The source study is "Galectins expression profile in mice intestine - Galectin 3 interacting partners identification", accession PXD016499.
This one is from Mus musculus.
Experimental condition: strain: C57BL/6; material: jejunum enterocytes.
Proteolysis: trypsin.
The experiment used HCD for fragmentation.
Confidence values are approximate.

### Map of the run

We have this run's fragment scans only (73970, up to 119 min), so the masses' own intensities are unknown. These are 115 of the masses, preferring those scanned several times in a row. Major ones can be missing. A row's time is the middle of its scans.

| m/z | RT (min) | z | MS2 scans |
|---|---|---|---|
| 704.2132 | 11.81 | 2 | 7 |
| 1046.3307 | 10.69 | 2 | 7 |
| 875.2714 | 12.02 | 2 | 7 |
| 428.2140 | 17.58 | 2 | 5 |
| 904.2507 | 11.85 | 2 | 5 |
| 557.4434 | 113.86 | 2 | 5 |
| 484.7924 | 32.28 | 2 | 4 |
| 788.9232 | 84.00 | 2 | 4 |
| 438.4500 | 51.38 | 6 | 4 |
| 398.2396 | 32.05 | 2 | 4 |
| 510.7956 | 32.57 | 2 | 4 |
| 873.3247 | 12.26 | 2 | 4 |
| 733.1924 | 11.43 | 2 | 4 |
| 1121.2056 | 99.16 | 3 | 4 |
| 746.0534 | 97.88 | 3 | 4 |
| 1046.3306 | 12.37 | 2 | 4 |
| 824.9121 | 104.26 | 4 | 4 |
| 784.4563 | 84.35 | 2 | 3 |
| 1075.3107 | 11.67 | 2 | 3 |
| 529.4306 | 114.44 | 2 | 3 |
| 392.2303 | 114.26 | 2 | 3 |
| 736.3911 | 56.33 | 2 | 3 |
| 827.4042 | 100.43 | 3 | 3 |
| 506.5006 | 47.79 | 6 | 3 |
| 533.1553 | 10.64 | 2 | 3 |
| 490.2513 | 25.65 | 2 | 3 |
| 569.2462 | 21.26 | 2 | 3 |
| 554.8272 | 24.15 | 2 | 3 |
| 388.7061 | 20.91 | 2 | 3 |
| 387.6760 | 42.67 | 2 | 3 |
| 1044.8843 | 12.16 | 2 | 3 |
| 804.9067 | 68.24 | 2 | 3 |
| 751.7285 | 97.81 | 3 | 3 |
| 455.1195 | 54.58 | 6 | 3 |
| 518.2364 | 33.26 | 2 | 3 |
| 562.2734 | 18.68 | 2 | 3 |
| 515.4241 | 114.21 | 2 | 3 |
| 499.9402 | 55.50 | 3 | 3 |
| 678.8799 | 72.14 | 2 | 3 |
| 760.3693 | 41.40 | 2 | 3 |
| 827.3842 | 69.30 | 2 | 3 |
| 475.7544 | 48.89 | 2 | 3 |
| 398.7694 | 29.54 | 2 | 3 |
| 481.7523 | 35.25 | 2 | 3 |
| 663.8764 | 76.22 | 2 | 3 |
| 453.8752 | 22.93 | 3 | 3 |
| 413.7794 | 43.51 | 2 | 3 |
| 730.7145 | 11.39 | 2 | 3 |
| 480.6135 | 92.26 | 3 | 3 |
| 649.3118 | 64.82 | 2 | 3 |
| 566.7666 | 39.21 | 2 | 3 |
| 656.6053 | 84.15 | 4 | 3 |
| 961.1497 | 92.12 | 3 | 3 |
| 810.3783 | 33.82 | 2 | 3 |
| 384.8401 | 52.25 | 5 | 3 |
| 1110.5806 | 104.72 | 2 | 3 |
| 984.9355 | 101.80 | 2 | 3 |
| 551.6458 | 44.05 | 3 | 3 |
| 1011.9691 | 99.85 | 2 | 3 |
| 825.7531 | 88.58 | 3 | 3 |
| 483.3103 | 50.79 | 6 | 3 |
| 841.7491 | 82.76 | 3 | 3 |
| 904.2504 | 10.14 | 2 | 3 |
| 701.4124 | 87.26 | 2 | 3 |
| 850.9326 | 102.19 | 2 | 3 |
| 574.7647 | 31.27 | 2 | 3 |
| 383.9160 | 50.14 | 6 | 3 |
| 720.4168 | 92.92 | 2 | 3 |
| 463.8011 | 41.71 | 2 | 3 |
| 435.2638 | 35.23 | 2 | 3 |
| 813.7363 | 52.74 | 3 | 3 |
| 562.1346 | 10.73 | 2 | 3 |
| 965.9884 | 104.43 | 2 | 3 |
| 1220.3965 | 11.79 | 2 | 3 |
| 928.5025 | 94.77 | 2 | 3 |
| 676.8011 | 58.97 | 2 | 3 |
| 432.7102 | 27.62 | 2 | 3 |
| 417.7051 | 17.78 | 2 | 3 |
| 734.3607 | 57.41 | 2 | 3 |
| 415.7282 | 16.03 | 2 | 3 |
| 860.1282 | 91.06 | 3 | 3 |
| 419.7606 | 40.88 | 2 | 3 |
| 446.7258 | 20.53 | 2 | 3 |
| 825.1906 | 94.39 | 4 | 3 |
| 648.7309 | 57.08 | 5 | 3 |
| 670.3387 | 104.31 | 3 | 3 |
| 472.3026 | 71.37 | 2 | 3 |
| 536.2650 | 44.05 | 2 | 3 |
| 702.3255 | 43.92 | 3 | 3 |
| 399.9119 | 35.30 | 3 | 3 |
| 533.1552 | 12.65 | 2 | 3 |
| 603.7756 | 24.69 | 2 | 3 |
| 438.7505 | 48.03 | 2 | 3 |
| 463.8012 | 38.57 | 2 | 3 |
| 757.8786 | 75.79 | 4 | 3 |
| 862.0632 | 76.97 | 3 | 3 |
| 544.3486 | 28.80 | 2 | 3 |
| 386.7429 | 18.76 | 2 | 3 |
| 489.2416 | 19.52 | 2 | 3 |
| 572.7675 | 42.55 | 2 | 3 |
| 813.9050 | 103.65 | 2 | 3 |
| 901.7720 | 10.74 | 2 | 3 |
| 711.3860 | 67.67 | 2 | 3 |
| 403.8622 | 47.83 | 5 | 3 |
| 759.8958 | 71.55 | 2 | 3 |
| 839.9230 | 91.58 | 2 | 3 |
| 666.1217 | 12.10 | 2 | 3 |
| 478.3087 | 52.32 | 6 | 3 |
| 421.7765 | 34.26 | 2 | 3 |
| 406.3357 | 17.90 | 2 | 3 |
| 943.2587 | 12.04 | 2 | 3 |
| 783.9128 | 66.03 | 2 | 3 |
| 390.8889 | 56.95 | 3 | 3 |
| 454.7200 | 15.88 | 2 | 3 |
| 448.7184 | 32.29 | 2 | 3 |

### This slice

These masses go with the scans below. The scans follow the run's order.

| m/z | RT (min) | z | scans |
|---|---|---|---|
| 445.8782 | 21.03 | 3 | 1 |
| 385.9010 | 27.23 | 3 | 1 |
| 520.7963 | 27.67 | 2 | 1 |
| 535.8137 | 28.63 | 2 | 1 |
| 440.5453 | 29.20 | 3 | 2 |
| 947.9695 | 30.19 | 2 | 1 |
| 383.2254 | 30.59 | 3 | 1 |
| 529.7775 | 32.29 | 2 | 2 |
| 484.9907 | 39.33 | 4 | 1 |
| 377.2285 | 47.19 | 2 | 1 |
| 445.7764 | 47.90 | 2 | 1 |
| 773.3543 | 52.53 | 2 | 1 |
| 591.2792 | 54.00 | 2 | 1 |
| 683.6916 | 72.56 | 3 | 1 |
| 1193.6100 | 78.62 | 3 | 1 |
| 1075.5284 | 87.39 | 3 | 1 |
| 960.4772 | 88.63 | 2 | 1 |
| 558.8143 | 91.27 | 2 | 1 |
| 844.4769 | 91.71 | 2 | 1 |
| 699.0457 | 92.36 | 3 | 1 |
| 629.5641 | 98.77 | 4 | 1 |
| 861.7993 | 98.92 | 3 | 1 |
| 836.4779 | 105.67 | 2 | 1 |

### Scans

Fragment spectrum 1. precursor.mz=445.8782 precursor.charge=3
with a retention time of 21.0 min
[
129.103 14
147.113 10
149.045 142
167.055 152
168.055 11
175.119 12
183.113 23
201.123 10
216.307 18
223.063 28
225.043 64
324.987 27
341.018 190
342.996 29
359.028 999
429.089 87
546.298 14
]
Suggested sequence: EVEM[Oxidation]DAVGKEGR
Probability: 0.60
Alternatives: none of these (prob. 0.40)
Labelled peaks:
175.119	y1
546.298	y5
201.123	a2

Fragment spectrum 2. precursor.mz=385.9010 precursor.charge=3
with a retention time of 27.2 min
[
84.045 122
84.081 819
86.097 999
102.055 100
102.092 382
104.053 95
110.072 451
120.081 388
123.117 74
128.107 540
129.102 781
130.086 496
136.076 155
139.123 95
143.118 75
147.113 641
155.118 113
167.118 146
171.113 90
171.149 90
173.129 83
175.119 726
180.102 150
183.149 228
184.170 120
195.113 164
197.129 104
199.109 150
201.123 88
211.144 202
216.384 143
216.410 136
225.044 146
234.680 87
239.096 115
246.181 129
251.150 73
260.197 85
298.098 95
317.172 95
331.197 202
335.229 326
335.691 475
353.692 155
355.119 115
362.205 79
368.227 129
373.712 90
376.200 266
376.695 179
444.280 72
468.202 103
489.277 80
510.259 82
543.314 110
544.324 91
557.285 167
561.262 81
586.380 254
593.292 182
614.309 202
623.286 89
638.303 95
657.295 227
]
Suggested sequence: KVVEHGLFVK
Probability: 0.90
Alternatives: none close
Labelled peaks:
147.113	y1
246.181	y2
197.129	y3^2+
129.102	y1-H2O
130.086	y1-NH3
211.144	b2-NH3
155.118	b3-H2O^2+
317.172	b6-NH3^2+
373.712	b7-NH3^2+
84.045	imm(E-H2O)
84.081	imm(K-NH3)
86.097	imm(L/I)
102.055	imm(E)
110.072	imm(H)
120.081	imm(F)

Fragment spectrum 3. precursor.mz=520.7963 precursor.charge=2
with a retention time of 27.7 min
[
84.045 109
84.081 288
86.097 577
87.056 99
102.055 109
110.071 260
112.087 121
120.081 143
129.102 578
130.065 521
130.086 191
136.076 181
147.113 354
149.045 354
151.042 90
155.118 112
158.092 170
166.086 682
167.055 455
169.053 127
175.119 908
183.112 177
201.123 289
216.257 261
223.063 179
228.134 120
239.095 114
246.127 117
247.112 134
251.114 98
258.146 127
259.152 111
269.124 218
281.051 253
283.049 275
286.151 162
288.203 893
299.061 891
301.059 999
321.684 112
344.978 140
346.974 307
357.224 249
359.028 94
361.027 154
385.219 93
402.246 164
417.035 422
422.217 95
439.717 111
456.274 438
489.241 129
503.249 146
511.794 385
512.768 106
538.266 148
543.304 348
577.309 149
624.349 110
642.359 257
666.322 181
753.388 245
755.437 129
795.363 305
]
Suggested sequence: ERLPQEIR
Probability: 0.99
Alternatives: none close
Labelled peaks:
175.119	y1
288.203	y2
642.359	y5
321.684	y5^2+
755.437	y6
456.274	y7^2+
286.151	b2
624.349	b5
753.388	b6
158.092	y1-NH3
269.124	b2-NH3
102.055	a1
511.794	precursor-H2O^2+
84.045	imm(E-H2O)
86.097	imm(L/I)
112.087	imm(R-NH3)

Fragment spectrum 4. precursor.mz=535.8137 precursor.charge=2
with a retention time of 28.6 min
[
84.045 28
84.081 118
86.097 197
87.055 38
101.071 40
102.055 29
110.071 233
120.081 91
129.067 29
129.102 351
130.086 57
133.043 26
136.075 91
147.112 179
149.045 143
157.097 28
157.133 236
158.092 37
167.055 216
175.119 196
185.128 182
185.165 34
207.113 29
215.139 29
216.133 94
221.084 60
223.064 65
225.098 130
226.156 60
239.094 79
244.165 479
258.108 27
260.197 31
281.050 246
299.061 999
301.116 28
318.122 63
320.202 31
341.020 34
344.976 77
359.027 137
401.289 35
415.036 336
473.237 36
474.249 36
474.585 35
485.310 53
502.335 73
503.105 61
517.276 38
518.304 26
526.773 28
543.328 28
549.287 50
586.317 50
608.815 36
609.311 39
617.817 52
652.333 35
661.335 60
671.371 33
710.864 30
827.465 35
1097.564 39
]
Suggested sequence: GVSKILGGDPK
Probability: 0.99
Alternatives: none close
Labelled peaks:
147.112	y1
244.165	y2
473.237	y5
586.317	y6
157.097	b2
485.310	b5
827.465	b9
130.086	y1-NH3
226.156	y2-H2O
129.102	a2
216.133	a3
84.081	imm(K-NH3)
86.097	imm(L/I)

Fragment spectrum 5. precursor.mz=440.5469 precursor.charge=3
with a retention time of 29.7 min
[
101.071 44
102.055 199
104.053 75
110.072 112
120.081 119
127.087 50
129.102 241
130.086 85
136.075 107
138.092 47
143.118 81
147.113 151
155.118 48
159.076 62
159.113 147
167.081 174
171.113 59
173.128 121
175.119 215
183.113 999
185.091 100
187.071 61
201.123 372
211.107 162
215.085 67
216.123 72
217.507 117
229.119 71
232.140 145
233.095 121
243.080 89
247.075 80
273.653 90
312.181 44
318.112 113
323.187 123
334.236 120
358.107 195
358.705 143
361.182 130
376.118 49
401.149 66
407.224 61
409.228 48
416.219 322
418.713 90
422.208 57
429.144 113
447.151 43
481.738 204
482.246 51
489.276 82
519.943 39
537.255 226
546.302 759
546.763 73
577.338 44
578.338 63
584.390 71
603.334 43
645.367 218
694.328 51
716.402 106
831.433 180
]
Suggested sequence: EVEMDAVGKEGR
Probability: 0.99
Alternatives: none close
Labelled peaks:
175.119	y1
232.140	y2
361.182	y3
489.276	y4
546.302	y5
273.653	y5^2+
645.367	y6
323.187	y6^2+
716.402	y7
358.705	y7^2+
831.433	y8
416.219	y8^2+
481.738	y9^2+
229.119	b2
537.255	y10-H2O^2+
211.107	b2-H2O
102.055	a1
201.123	a2
143.118	int(AV-CO)
159.076	int(DA-CO)
171.113	int(AV)
187.071	int(DA)
247.075	int(MD)
318.112	int(MDA)
358.107	int(EMD-H2O)
376.118	int(EMD)
447.151	int(EMDA)
104.053	imm(M)

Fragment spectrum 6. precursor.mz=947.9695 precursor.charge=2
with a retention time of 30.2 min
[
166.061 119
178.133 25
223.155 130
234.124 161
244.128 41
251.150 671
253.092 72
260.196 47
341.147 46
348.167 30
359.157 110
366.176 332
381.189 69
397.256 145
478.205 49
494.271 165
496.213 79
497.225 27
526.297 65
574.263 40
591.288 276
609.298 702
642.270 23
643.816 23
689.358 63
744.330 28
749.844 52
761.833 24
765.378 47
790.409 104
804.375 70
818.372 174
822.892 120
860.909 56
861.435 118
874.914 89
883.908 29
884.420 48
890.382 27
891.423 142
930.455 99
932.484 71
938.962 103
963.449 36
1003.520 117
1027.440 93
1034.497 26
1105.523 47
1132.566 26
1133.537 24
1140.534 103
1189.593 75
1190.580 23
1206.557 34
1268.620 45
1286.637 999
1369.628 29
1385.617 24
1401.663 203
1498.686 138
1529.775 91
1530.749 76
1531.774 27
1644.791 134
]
Suggested sequence: LHDKDPGEAAATYEHIK
Probability: 0.99
Alternatives: none close
Labelled peaks:
260.196	y2
397.256	y3
526.297	y4
689.358	y5
790.409	y6
861.435	y7
932.484	y8
1003.520	y9
1132.566	y10
1189.593	y11
1286.637	y12
643.816	y12^2+
1401.663	y13
1529.775	y14
765.378	y14^2+
1644.791	y15
822.892	y15^2+
891.423	y16^2+
251.150	b2
366.176	b3
494.271	b4
609.298	b5
963.449	b9
1034.497	b10
1105.523	b11
1206.557	b12
1369.628	b13
1498.686	b14
749.844	b14^2+
818.372	b15^2+
874.914	b16^2+
1268.620	y12-H2O
348.167	b3-H2O
591.288	b5-H2O
223.155	a2
938.962	precursor-H2O^2+
244.128	int(DK)
253.092	int(HD)
359.157	int(DKD)
381.189	int(HDK)
496.213	int(HDKD)

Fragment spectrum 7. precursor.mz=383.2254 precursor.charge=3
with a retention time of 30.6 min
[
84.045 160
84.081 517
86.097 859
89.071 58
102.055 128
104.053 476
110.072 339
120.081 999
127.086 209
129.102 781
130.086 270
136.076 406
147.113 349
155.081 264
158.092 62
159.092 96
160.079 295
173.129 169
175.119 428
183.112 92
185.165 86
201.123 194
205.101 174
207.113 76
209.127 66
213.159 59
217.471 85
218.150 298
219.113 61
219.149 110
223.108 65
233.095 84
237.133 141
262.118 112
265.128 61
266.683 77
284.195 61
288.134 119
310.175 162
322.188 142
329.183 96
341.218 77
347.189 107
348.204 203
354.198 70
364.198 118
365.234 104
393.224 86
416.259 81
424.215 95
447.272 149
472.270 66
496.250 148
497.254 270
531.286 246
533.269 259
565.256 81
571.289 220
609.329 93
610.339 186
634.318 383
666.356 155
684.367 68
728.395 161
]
Suggested sequence: KVHVIFNYK
Probability: 0.99
Alternatives: none close
Labelled peaks:
147.113	y1
310.175	y2
424.215	y3
571.289	y4
684.367	y5
365.234	b3
129.102	y1-H2O
130.086	y1-NH3
348.204	b3-NH3
447.272	b4-NH3
84.081	imm(K-NH3)
86.097	imm(L/I)
110.072	imm(H)
120.081	imm(F)
136.076	imm(Y)

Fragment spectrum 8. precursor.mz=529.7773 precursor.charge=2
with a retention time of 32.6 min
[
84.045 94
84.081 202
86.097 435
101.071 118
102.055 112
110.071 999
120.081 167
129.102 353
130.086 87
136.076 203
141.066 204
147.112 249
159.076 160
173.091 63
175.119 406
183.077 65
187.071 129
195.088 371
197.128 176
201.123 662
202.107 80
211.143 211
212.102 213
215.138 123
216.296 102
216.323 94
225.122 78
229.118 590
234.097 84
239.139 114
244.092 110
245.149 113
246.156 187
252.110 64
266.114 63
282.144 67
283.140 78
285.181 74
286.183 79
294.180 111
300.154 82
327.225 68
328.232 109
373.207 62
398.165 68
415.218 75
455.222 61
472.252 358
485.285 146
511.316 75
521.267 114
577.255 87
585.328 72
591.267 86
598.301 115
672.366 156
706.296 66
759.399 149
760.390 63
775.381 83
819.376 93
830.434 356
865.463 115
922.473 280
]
Suggested sequence: VEASSLPEAR
Probability: 0.99
Alternatives: none close
Labelled peaks:
175.119	y1
246.156	y2
472.252	y4
672.366	y6
759.399	y7
830.434	y8
229.118	b2
300.154	b3
455.222	y4-NH3
282.144	b3-H2O
201.123	a2
521.267	precursor-NH3^2+
84.045	imm(E-H2O)
86.097	imm(L/I)
102.055	imm(E)

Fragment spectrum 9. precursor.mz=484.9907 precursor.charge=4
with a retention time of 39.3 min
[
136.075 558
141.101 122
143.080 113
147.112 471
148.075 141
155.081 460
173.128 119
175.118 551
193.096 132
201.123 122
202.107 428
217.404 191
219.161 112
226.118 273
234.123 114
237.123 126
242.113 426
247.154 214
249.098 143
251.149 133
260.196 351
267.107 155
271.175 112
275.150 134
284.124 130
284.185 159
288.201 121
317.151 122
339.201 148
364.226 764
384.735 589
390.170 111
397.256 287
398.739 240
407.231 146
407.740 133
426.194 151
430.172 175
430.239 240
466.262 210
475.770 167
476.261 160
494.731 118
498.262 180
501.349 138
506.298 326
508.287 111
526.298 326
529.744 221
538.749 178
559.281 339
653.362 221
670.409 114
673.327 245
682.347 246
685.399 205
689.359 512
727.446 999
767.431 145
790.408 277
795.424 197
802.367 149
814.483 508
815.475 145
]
Suggested sequence: not identified

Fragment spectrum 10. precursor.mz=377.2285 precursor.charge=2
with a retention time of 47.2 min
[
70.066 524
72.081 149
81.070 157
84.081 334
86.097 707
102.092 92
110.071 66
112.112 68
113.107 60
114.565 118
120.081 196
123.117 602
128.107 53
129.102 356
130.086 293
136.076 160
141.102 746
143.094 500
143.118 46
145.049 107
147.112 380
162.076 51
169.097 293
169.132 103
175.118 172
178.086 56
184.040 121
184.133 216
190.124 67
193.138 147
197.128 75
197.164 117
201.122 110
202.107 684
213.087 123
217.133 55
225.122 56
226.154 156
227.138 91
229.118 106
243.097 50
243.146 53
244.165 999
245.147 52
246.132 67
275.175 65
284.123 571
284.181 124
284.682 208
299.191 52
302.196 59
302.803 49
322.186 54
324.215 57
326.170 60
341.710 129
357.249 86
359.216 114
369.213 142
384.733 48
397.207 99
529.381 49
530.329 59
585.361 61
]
Suggested sequence: [Delta:H(2)C(2)]-AADILPK
Probability: 0.85
Alternatives: none of these (prob. 0.15)
Labelled peaks:
147.112	y1
244.165	y2
357.249	y3
585.361	y5
169.097	b2
284.123	b3
397.207	b4
129.102	y1-H2O
130.086	y1-NH3
226.154	y2-H2O
227.138	y2-NH3
284.181	y5-H2O^2+
141.102	a2
369.213	a4
201.122	int(DI-CO)
229.118	int(DI)
70.066	imm(P)
84.081	imm(K-NH3)
86.097	imm(L/I)

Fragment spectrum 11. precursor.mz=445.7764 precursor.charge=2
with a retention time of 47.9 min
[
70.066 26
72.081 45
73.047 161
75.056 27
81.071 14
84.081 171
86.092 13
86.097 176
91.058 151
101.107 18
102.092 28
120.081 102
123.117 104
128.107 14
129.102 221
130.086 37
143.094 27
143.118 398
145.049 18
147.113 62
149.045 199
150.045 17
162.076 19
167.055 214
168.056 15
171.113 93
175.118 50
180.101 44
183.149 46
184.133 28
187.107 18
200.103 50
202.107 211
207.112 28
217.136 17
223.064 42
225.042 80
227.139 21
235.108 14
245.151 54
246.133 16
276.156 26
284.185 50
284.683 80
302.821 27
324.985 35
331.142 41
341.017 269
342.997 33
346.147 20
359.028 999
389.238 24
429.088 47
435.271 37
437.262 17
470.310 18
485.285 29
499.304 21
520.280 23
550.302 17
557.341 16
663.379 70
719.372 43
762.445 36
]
Suggested sequence: KVLDIFR
Probability: 0.90
Alternatives: none close
Labelled peaks:
175.118	y1
435.271	y3
550.302	y4
663.379	y5
762.445	y6
101.107	a1
437.262	precursor-NH3^2+
72.081	imm(V)
84.081	imm(K-NH3)
86.097	imm(L/I)
120.081	imm(F)

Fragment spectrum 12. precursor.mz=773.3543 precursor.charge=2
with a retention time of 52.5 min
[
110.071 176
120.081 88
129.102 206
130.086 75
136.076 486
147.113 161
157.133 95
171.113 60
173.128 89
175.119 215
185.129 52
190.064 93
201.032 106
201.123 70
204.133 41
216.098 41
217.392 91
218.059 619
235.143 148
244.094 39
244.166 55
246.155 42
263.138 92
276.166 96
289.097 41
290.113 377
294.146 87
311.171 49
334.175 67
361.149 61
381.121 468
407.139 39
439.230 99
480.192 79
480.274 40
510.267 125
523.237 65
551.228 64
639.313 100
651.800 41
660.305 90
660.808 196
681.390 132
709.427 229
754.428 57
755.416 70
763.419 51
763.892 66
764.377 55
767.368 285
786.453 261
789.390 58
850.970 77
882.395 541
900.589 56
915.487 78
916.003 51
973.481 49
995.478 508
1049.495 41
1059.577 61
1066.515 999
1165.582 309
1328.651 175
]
Suggested sequence: GC[Carbamidomethyl]YVALDQEAYTR
Probability: 0.99
Alternatives: none close
Labelled peaks:
175.119	y1
276.166	y2
439.230	y3
510.267	y4
639.313	y5
767.368	y6
882.395	y7
995.478	y8
1066.515	y9
1165.582	y10
1328.651	y11
218.059	b2
381.121	b3
480.192	b4
551.228	b5
1049.495	y9-NH3
190.064	a2
523.237	a5
157.133	int(AL-CO)
171.113	int(VA)
185.129	int(AL)
216.098	int(DQ-CO)
235.143	int(YV-CO)
244.094	int(DQ)
263.138	int(YV)
334.175	int(YVA)
136.076	imm(Y)

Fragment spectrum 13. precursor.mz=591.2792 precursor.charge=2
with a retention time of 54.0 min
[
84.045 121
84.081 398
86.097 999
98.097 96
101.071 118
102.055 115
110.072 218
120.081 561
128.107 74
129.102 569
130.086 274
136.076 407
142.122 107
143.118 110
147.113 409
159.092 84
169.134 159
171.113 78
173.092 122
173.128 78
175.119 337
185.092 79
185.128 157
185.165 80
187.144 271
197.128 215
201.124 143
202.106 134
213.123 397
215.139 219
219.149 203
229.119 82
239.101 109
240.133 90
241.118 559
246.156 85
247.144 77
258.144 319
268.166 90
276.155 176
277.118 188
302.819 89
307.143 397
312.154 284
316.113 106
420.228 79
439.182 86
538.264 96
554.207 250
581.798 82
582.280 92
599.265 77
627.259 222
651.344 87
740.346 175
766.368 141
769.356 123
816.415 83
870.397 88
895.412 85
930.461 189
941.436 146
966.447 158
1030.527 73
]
Suggested sequence: [Delta:H(2)C(2)]-VDATADYIC[Carbamidomethyl]K
Probability: 0.85
Alternatives: none of these (prob. 0.15)
Labelled peaks:
147.113	y1
307.143	y2
420.228	y3
769.356	y6
870.397	y7
941.436	y8
241.118	b2
312.154	b3
599.265	b6
129.102	y1-H2O
130.086	y1-NH3
98.097	a1
213.123	a2
84.081	imm(K-NH3)
86.097	imm(L/I)
136.076	imm(Y)

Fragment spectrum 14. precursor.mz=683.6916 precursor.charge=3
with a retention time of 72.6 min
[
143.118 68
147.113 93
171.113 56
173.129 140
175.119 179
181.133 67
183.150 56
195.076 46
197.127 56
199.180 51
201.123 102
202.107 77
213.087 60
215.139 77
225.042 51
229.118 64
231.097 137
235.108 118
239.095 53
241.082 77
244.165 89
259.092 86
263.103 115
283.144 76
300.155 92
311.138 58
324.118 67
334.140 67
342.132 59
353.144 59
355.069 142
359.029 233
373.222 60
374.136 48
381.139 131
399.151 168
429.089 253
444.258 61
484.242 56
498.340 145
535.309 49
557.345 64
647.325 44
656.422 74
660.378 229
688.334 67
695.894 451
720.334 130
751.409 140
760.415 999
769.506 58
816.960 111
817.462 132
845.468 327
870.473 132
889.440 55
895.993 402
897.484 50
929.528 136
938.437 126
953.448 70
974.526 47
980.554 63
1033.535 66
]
Suggested sequence: EETGIEASQLTIIEGFRR
Probability: 0.90
Alternatives: none close
Labelled peaks:
175.119	y1
535.309	y4
660.378	y11^2+
695.894	y12^2+
760.415	y13^2+
816.960	y14^2+
845.468	y15^2+
895.993	y16^2+
259.092	b2
647.325	y5-NH3
751.409	y13-H2O^2+
241.082	b2-H2O
342.132	b3-H2O
399.151	b4-H2O
231.097	a2
143.118	int(GI-CO)
171.113	int(GI)
197.127	int(LT-H2O)
215.139	int(LT)
300.155	int(GIE)
817.462	y14^2+ iso1
Probably co-isolated: DFAYGEADPLIR, charge 2, m/z 683.84; its peaks: b2 263.103, b3 334.140, y4 498.340, y8 870.473, y9 1033.535

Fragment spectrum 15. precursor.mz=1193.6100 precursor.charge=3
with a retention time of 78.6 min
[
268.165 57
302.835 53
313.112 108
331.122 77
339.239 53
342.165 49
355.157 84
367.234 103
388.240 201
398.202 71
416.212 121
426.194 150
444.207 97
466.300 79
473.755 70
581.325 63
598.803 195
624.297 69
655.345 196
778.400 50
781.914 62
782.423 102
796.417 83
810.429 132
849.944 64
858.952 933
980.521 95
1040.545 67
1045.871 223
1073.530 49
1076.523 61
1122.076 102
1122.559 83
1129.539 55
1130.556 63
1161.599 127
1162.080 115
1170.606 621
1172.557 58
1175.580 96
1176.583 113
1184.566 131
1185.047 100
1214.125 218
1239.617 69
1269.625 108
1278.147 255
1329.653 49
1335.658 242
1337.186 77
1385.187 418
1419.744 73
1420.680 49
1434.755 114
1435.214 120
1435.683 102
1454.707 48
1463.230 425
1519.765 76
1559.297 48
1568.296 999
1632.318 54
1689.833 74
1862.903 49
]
Suggested sequence: SLDGAPIGVVDQSPPGEGSVPGPGVISYTTIQDGRR
Probability: 0.99
Alternatives: none close
Labelled peaks:
388.240	y3
473.755	y8^2+
598.803	y10^2+
655.345	y11^2+
781.914	y14^2+
858.952	y16^2+
980.521	y19^2+
1073.530	y21^2+
1122.076	y22^2+
1170.606	y23^2+
1214.125	y24^2+
1278.147	y25^2+
1335.658	y26^2+
1385.187	y27^2+
1463.230	y29^2+
1519.765	y30^2+
1568.296	y31^2+
1632.318	y33^2+
1689.833	y34^2+
444.207	b5
810.429	b9
1239.617	b13
1862.903	b20
849.944	y16-H2O^2+
1161.599	y23-H2O^2+
1162.080	y23-NH3^2+
1269.625	y25-NH3^2+
1454.707	y29-NH3^2+
1559.297	y31-H2O^2+
355.157	b4-H2O
426.194	b5-H2O
416.212	a5
268.165	int(PIG)
313.112	int(DQS-H2O)
331.122	int(DQS)
367.234	int(PIGV)
466.300	int(PIGVV)
581.325	int(PIGVVD)

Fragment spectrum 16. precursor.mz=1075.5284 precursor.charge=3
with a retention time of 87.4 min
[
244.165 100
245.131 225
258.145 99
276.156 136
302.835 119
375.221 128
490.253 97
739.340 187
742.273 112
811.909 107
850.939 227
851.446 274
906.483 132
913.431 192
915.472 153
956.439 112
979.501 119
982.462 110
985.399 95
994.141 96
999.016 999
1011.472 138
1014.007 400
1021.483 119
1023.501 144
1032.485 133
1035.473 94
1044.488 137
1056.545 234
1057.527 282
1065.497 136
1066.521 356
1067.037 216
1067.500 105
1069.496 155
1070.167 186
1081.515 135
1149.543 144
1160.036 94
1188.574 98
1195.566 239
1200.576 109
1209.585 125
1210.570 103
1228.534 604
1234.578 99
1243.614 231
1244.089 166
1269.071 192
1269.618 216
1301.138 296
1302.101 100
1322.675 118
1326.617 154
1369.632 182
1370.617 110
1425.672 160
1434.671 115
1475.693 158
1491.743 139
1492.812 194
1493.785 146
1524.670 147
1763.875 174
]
Suggested sequence: MLIEHDSTWDPAQPPRDLTDAFLAEVEK
Probability: 0.90
Alternatives: none close
Labelled peaks:
276.156	y2
375.221	y3
906.483	y8
850.939	y15^2+
999.016	y18^2+
1056.545	y19^2+
1243.614	y22^2+
1301.138	y23^2+
1369.632	y24^2+
994.141	y26^3+
245.131	b2
739.340	b6
1228.534	b10
1524.670	b13
1160.036	b20^2+
1195.566	b21^2+
1269.071	b22^2+
1425.672	b25^2+
258.145	y2-H2O
851.446	y15^2+ iso1

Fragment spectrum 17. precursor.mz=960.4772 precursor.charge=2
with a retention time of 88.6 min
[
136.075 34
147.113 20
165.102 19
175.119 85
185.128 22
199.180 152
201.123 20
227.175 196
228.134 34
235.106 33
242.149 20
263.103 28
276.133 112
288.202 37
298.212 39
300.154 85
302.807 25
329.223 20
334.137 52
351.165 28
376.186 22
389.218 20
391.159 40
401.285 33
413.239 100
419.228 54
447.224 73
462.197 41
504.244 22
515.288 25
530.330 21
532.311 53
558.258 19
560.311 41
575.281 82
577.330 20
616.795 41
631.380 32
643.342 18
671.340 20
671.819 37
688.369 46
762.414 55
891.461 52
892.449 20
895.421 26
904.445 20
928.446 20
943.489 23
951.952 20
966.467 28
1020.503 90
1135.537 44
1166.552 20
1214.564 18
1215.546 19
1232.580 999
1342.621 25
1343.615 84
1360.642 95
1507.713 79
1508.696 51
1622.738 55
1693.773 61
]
Suggested sequence: ILADFQPDEEMTEILR
Probability: 0.99
Alternatives: none close
Labelled peaks:
175.119	y1
288.202	y2
401.285	y3
530.330	y4
631.380	y5
762.414	y6
891.461	y7
1020.503	y8
1135.537	y9
1232.580	y10
616.795	y10^2+
1360.642	y11
1507.713	y12
1622.738	y13
1693.773	y14
227.175	b2
298.212	b3
413.239	b4
560.311	b5
688.369	b6
1214.564	y10-H2O
1215.546	y10-NH3
1342.621	y11-H2O
1343.615	y11-NH3
671.819	y11-H2O^2+
895.421	y15-NH3^2+
671.340	b6-NH3
199.180	a2
532.311	a5
951.952	precursor-NH3^2+
185.128	int(LA)
235.106	int(DF-CO)
263.103	int(DF)
276.133	int(FQ)
300.154	int(LAD)
334.137	int(ADF)
391.159	int(DFQ)
447.224	int(LADF)
462.197	int(ADFQ)

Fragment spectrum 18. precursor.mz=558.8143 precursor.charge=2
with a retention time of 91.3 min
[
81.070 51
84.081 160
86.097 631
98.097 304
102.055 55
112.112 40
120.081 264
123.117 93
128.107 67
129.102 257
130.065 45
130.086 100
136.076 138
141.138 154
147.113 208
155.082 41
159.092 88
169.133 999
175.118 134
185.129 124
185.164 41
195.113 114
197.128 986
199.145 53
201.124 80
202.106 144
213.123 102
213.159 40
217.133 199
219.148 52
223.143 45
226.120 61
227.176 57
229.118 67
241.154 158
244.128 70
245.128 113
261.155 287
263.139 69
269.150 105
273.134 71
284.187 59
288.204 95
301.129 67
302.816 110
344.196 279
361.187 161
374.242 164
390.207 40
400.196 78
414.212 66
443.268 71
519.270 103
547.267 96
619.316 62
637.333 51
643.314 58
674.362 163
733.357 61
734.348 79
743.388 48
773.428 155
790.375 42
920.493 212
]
Suggested sequence: [Delta:H(2)C(2)]-VAFVNWINK
Probability: 0.85
Alternatives: none of these (prob. 0.15)
Labelled peaks:
147.113	y1
261.155	y2
374.242	y3
674.362	y5
773.428	y6
920.493	y7
197.128	b2
344.196	b3
443.268	b4
743.388	b6
129.102	y1-H2O
130.086	y1-NH3
244.128	y2-NH3
98.097	a1
169.133	a2
273.134	int(NW-CO)
301.129	int(NW)
361.187	int(FVN)
400.196	int(VNW)
414.212	int(NWI)
547.267	int(FVNW)
84.081	imm(K-NH3)
86.097	imm(L/I)
120.081	imm(F)
159.092	imm(W)

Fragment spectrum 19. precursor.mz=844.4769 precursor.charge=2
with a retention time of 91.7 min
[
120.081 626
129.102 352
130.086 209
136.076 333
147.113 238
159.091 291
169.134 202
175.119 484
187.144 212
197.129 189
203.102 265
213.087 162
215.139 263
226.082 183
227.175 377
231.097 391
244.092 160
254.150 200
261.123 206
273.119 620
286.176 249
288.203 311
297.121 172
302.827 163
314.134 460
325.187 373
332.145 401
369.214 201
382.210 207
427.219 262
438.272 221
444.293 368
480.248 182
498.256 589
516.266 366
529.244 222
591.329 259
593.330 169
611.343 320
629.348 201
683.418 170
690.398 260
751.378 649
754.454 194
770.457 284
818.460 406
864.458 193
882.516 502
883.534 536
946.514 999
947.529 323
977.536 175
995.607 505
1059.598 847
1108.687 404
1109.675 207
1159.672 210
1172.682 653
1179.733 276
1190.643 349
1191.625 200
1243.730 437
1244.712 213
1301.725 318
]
Suggested sequence: TETLALLQQVM[Oxidation]GVLR
Probability: 0.99
Alternatives: none close
Labelled peaks:
175.119	y1
288.203	y2
444.293	y4
591.329	y5
690.398	y6
818.460	y7
946.514	y8
1059.598	y9
1172.682	y10
1243.730	y11
231.097	b2
332.145	b3
516.266	b5
629.348	b6
754.454	y7-CH4SO
882.516	y8-CH4SO
1108.687	y10-CH4SO
213.087	b2-H2O
314.134	b3-H2O
427.219	b4-H2O
498.256	b5-H2O
611.343	b6-H2O
203.102	a2
187.144	int(TL-CO)
197.129	int(TL-H2O)
215.139	int(TL)
227.175	int(LL)
286.176	int(TLA)

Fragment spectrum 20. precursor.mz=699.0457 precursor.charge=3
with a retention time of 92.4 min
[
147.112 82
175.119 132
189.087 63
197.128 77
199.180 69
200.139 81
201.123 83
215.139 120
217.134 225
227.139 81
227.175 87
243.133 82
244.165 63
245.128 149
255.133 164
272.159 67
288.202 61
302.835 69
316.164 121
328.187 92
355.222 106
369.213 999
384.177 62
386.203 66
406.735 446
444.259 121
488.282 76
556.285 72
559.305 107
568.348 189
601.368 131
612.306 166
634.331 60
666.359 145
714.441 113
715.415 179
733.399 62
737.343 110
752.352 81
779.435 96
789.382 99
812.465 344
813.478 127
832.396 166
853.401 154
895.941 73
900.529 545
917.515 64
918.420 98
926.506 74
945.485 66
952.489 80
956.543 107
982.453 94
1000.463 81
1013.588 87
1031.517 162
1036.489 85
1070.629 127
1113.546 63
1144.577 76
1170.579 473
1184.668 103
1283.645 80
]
Suggested sequence: DTDIAVHTFLGIPFAKPPVG
Probability: 0.99
Alternatives: none close
Labelled peaks:
272.159	y3
369.213	y4
568.348	y6
715.415	y7
812.465	y8
406.735	y8^2+
752.352	b7
853.401	b8
1000.463	b9
1113.546	b10
1170.579	b11
1283.645	b12
982.453	b9-H2O
952.489	b18-NH3^2+
189.087	a2
316.164	int(PFA)
444.259	int(PFAK)

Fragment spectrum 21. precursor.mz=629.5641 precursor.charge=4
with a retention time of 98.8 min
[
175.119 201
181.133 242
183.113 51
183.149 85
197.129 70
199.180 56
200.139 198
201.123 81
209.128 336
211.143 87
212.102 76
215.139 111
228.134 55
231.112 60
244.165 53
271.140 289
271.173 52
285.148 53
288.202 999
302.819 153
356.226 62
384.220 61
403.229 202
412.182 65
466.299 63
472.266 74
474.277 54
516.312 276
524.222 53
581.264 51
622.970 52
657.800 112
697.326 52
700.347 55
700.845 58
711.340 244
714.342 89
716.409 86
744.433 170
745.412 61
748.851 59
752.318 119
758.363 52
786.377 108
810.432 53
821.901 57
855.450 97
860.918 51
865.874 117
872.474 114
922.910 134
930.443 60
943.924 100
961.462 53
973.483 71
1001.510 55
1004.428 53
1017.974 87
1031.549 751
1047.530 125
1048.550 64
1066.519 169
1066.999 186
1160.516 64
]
Suggested sequence: GVNLPNAEVDLPGLSEQDLLDLR with a calcium ion in place of two protons (+37.947 Da); the site is not settled
Probability: 0.90
Alternatives: none close
Labelled peaks:
175.119	y1
288.202	y2
403.229	y3
516.312	y4
744.433	y6
872.474	y7
1001.510	y8
860.918	y15^2+
1017.974	y18^2+
1066.519	y19^2+
271.140	b3
384.220	b4
1160.516	b11
271.173	y2-NH3
855.450	y7-NH3
356.226	a4
412.182	int(PNAE)

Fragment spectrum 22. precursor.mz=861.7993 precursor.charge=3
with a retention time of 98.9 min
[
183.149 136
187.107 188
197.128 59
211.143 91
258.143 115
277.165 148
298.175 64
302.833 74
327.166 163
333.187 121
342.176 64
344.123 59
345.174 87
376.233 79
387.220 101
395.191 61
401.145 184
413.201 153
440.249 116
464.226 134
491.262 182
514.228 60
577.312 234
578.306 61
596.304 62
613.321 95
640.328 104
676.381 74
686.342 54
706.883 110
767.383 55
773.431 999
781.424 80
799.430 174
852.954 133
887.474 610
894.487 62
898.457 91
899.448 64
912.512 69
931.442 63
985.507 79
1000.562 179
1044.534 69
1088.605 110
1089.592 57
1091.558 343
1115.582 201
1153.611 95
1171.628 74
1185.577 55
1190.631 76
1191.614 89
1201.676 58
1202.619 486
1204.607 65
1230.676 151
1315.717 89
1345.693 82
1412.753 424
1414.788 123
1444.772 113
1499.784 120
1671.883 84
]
Suggested sequence: SVASIGGNIITASPISDLNPVLMASR
Probability: 0.99
Alternatives: none close
Labelled peaks:
333.187	y3
464.226	y4
577.312	y5
676.381	y6
773.431	y7
387.220	y7^2+
887.474	y8
1000.562	y9
1115.582	y10
1202.619	y11
1315.717	y12
1412.753	y13
706.883	y13^2+
1499.784	y14
1671.883	y16
187.107	b2
258.143	b3
345.174	b4
686.342	b8
799.430	b9
912.512	b10
1171.628	b13
1185.577	y11-NH3
1190.631	y24-NH3^2+
327.166	b4-H2O
440.249	b5-H2O
781.424	b9-H2O
1153.611	b13-H2O
183.149	int(PI-CO)
197.128	int(PV)
211.143	int(PI)
298.175	int(SPI)
342.176	int(IGGN)
413.201	int(PISD)
640.328	int(PISDLN)

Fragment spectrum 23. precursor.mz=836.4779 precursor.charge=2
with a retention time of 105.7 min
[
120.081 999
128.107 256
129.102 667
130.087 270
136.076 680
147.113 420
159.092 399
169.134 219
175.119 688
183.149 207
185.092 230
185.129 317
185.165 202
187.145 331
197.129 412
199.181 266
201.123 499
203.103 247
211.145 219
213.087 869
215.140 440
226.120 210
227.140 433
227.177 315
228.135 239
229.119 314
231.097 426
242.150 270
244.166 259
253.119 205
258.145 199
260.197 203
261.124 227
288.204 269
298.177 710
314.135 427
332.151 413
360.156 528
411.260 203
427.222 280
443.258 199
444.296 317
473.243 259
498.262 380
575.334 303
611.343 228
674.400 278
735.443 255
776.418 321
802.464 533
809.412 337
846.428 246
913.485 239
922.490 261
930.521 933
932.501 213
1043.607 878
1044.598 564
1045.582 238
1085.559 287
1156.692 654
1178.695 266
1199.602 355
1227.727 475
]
Compared with scan 19, this peptide measures about 16.00 Da lighter. Recurring here: that scan's b2, b3, y1, y2 and y4. Moved by the same mass: that scan's y5 to 575.334, y6 to 674.400, y7 to 802.464, y8 to 930.521, y9 to 1043.607.
Suggested sequence: TETLALLQQVMGVLR
Probability: 0.99
Alternatives: none close
Labelled peaks:
175.119	y1
288.204	y2
444.296	y4
575.334	y5
674.400	y6
802.464	y7
930.521	y8
1043.607	y9
1156.692	y10
1227.727	y11
231.097	b2
332.151	b3
913.485	y8-NH3
213.087	b2-H2O
314.135	b3-H2O
427.222	b4-H2O
498.262	b5-H2O
611.343	b6-H2O
203.103	a2

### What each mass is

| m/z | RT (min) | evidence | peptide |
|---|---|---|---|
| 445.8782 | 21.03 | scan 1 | EVEM[Oxidation]DAVGKEGR (uncertain) |
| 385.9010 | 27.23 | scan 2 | KVVEHGLFVK |
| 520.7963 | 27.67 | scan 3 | ERLPQEIR |
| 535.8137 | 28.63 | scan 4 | GVSKILGGDPK |
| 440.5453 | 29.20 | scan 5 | EVEMDAVGKEGR |
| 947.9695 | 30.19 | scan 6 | LHDKDPGEAAATYEHIK |
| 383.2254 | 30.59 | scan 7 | KVHVIFNYK |
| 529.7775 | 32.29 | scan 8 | VEASSLPEAR |
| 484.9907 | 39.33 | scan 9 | unknown |
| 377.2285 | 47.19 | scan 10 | [Delta:H(2)C(2)]-AADILPK |
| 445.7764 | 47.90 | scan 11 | KVLDIFR |
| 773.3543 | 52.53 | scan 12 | GC[Carbamidomethyl]YVALDQEAYTR |
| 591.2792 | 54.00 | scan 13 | [Delta:H(2)C(2)]-VDATADYIC[Carbamidomethyl]K |
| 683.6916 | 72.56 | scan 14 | EETGIEASQLTIIEGFRR |
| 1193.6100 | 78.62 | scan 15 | SLDGAPIGVVDQSPPGEGSVPGPGVISYTTIQDGRR |
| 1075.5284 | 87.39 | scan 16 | MLIEHDSTWDPAQPPRDLTDAFLAEVEK |
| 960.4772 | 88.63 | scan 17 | ILADFQPDEEMTEILR |
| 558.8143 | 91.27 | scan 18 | [Delta:H(2)C(2)]-VAFVNWINK |
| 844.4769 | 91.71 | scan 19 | TETLALLQQVM[Oxidation]GVLR |
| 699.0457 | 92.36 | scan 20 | DTDIAVHTFLGIPFAKPPVG |
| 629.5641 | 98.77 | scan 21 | GVNLPNAEVDLPGLSEQDLLDLR and a calcium ion in place of two protons (+37.947 Da), position not fixed by the fragments |
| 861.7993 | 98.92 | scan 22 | SVASIGGNIITASPISDLNPVLMASR |
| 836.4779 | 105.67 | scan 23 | TETLALLQQVMGVLR |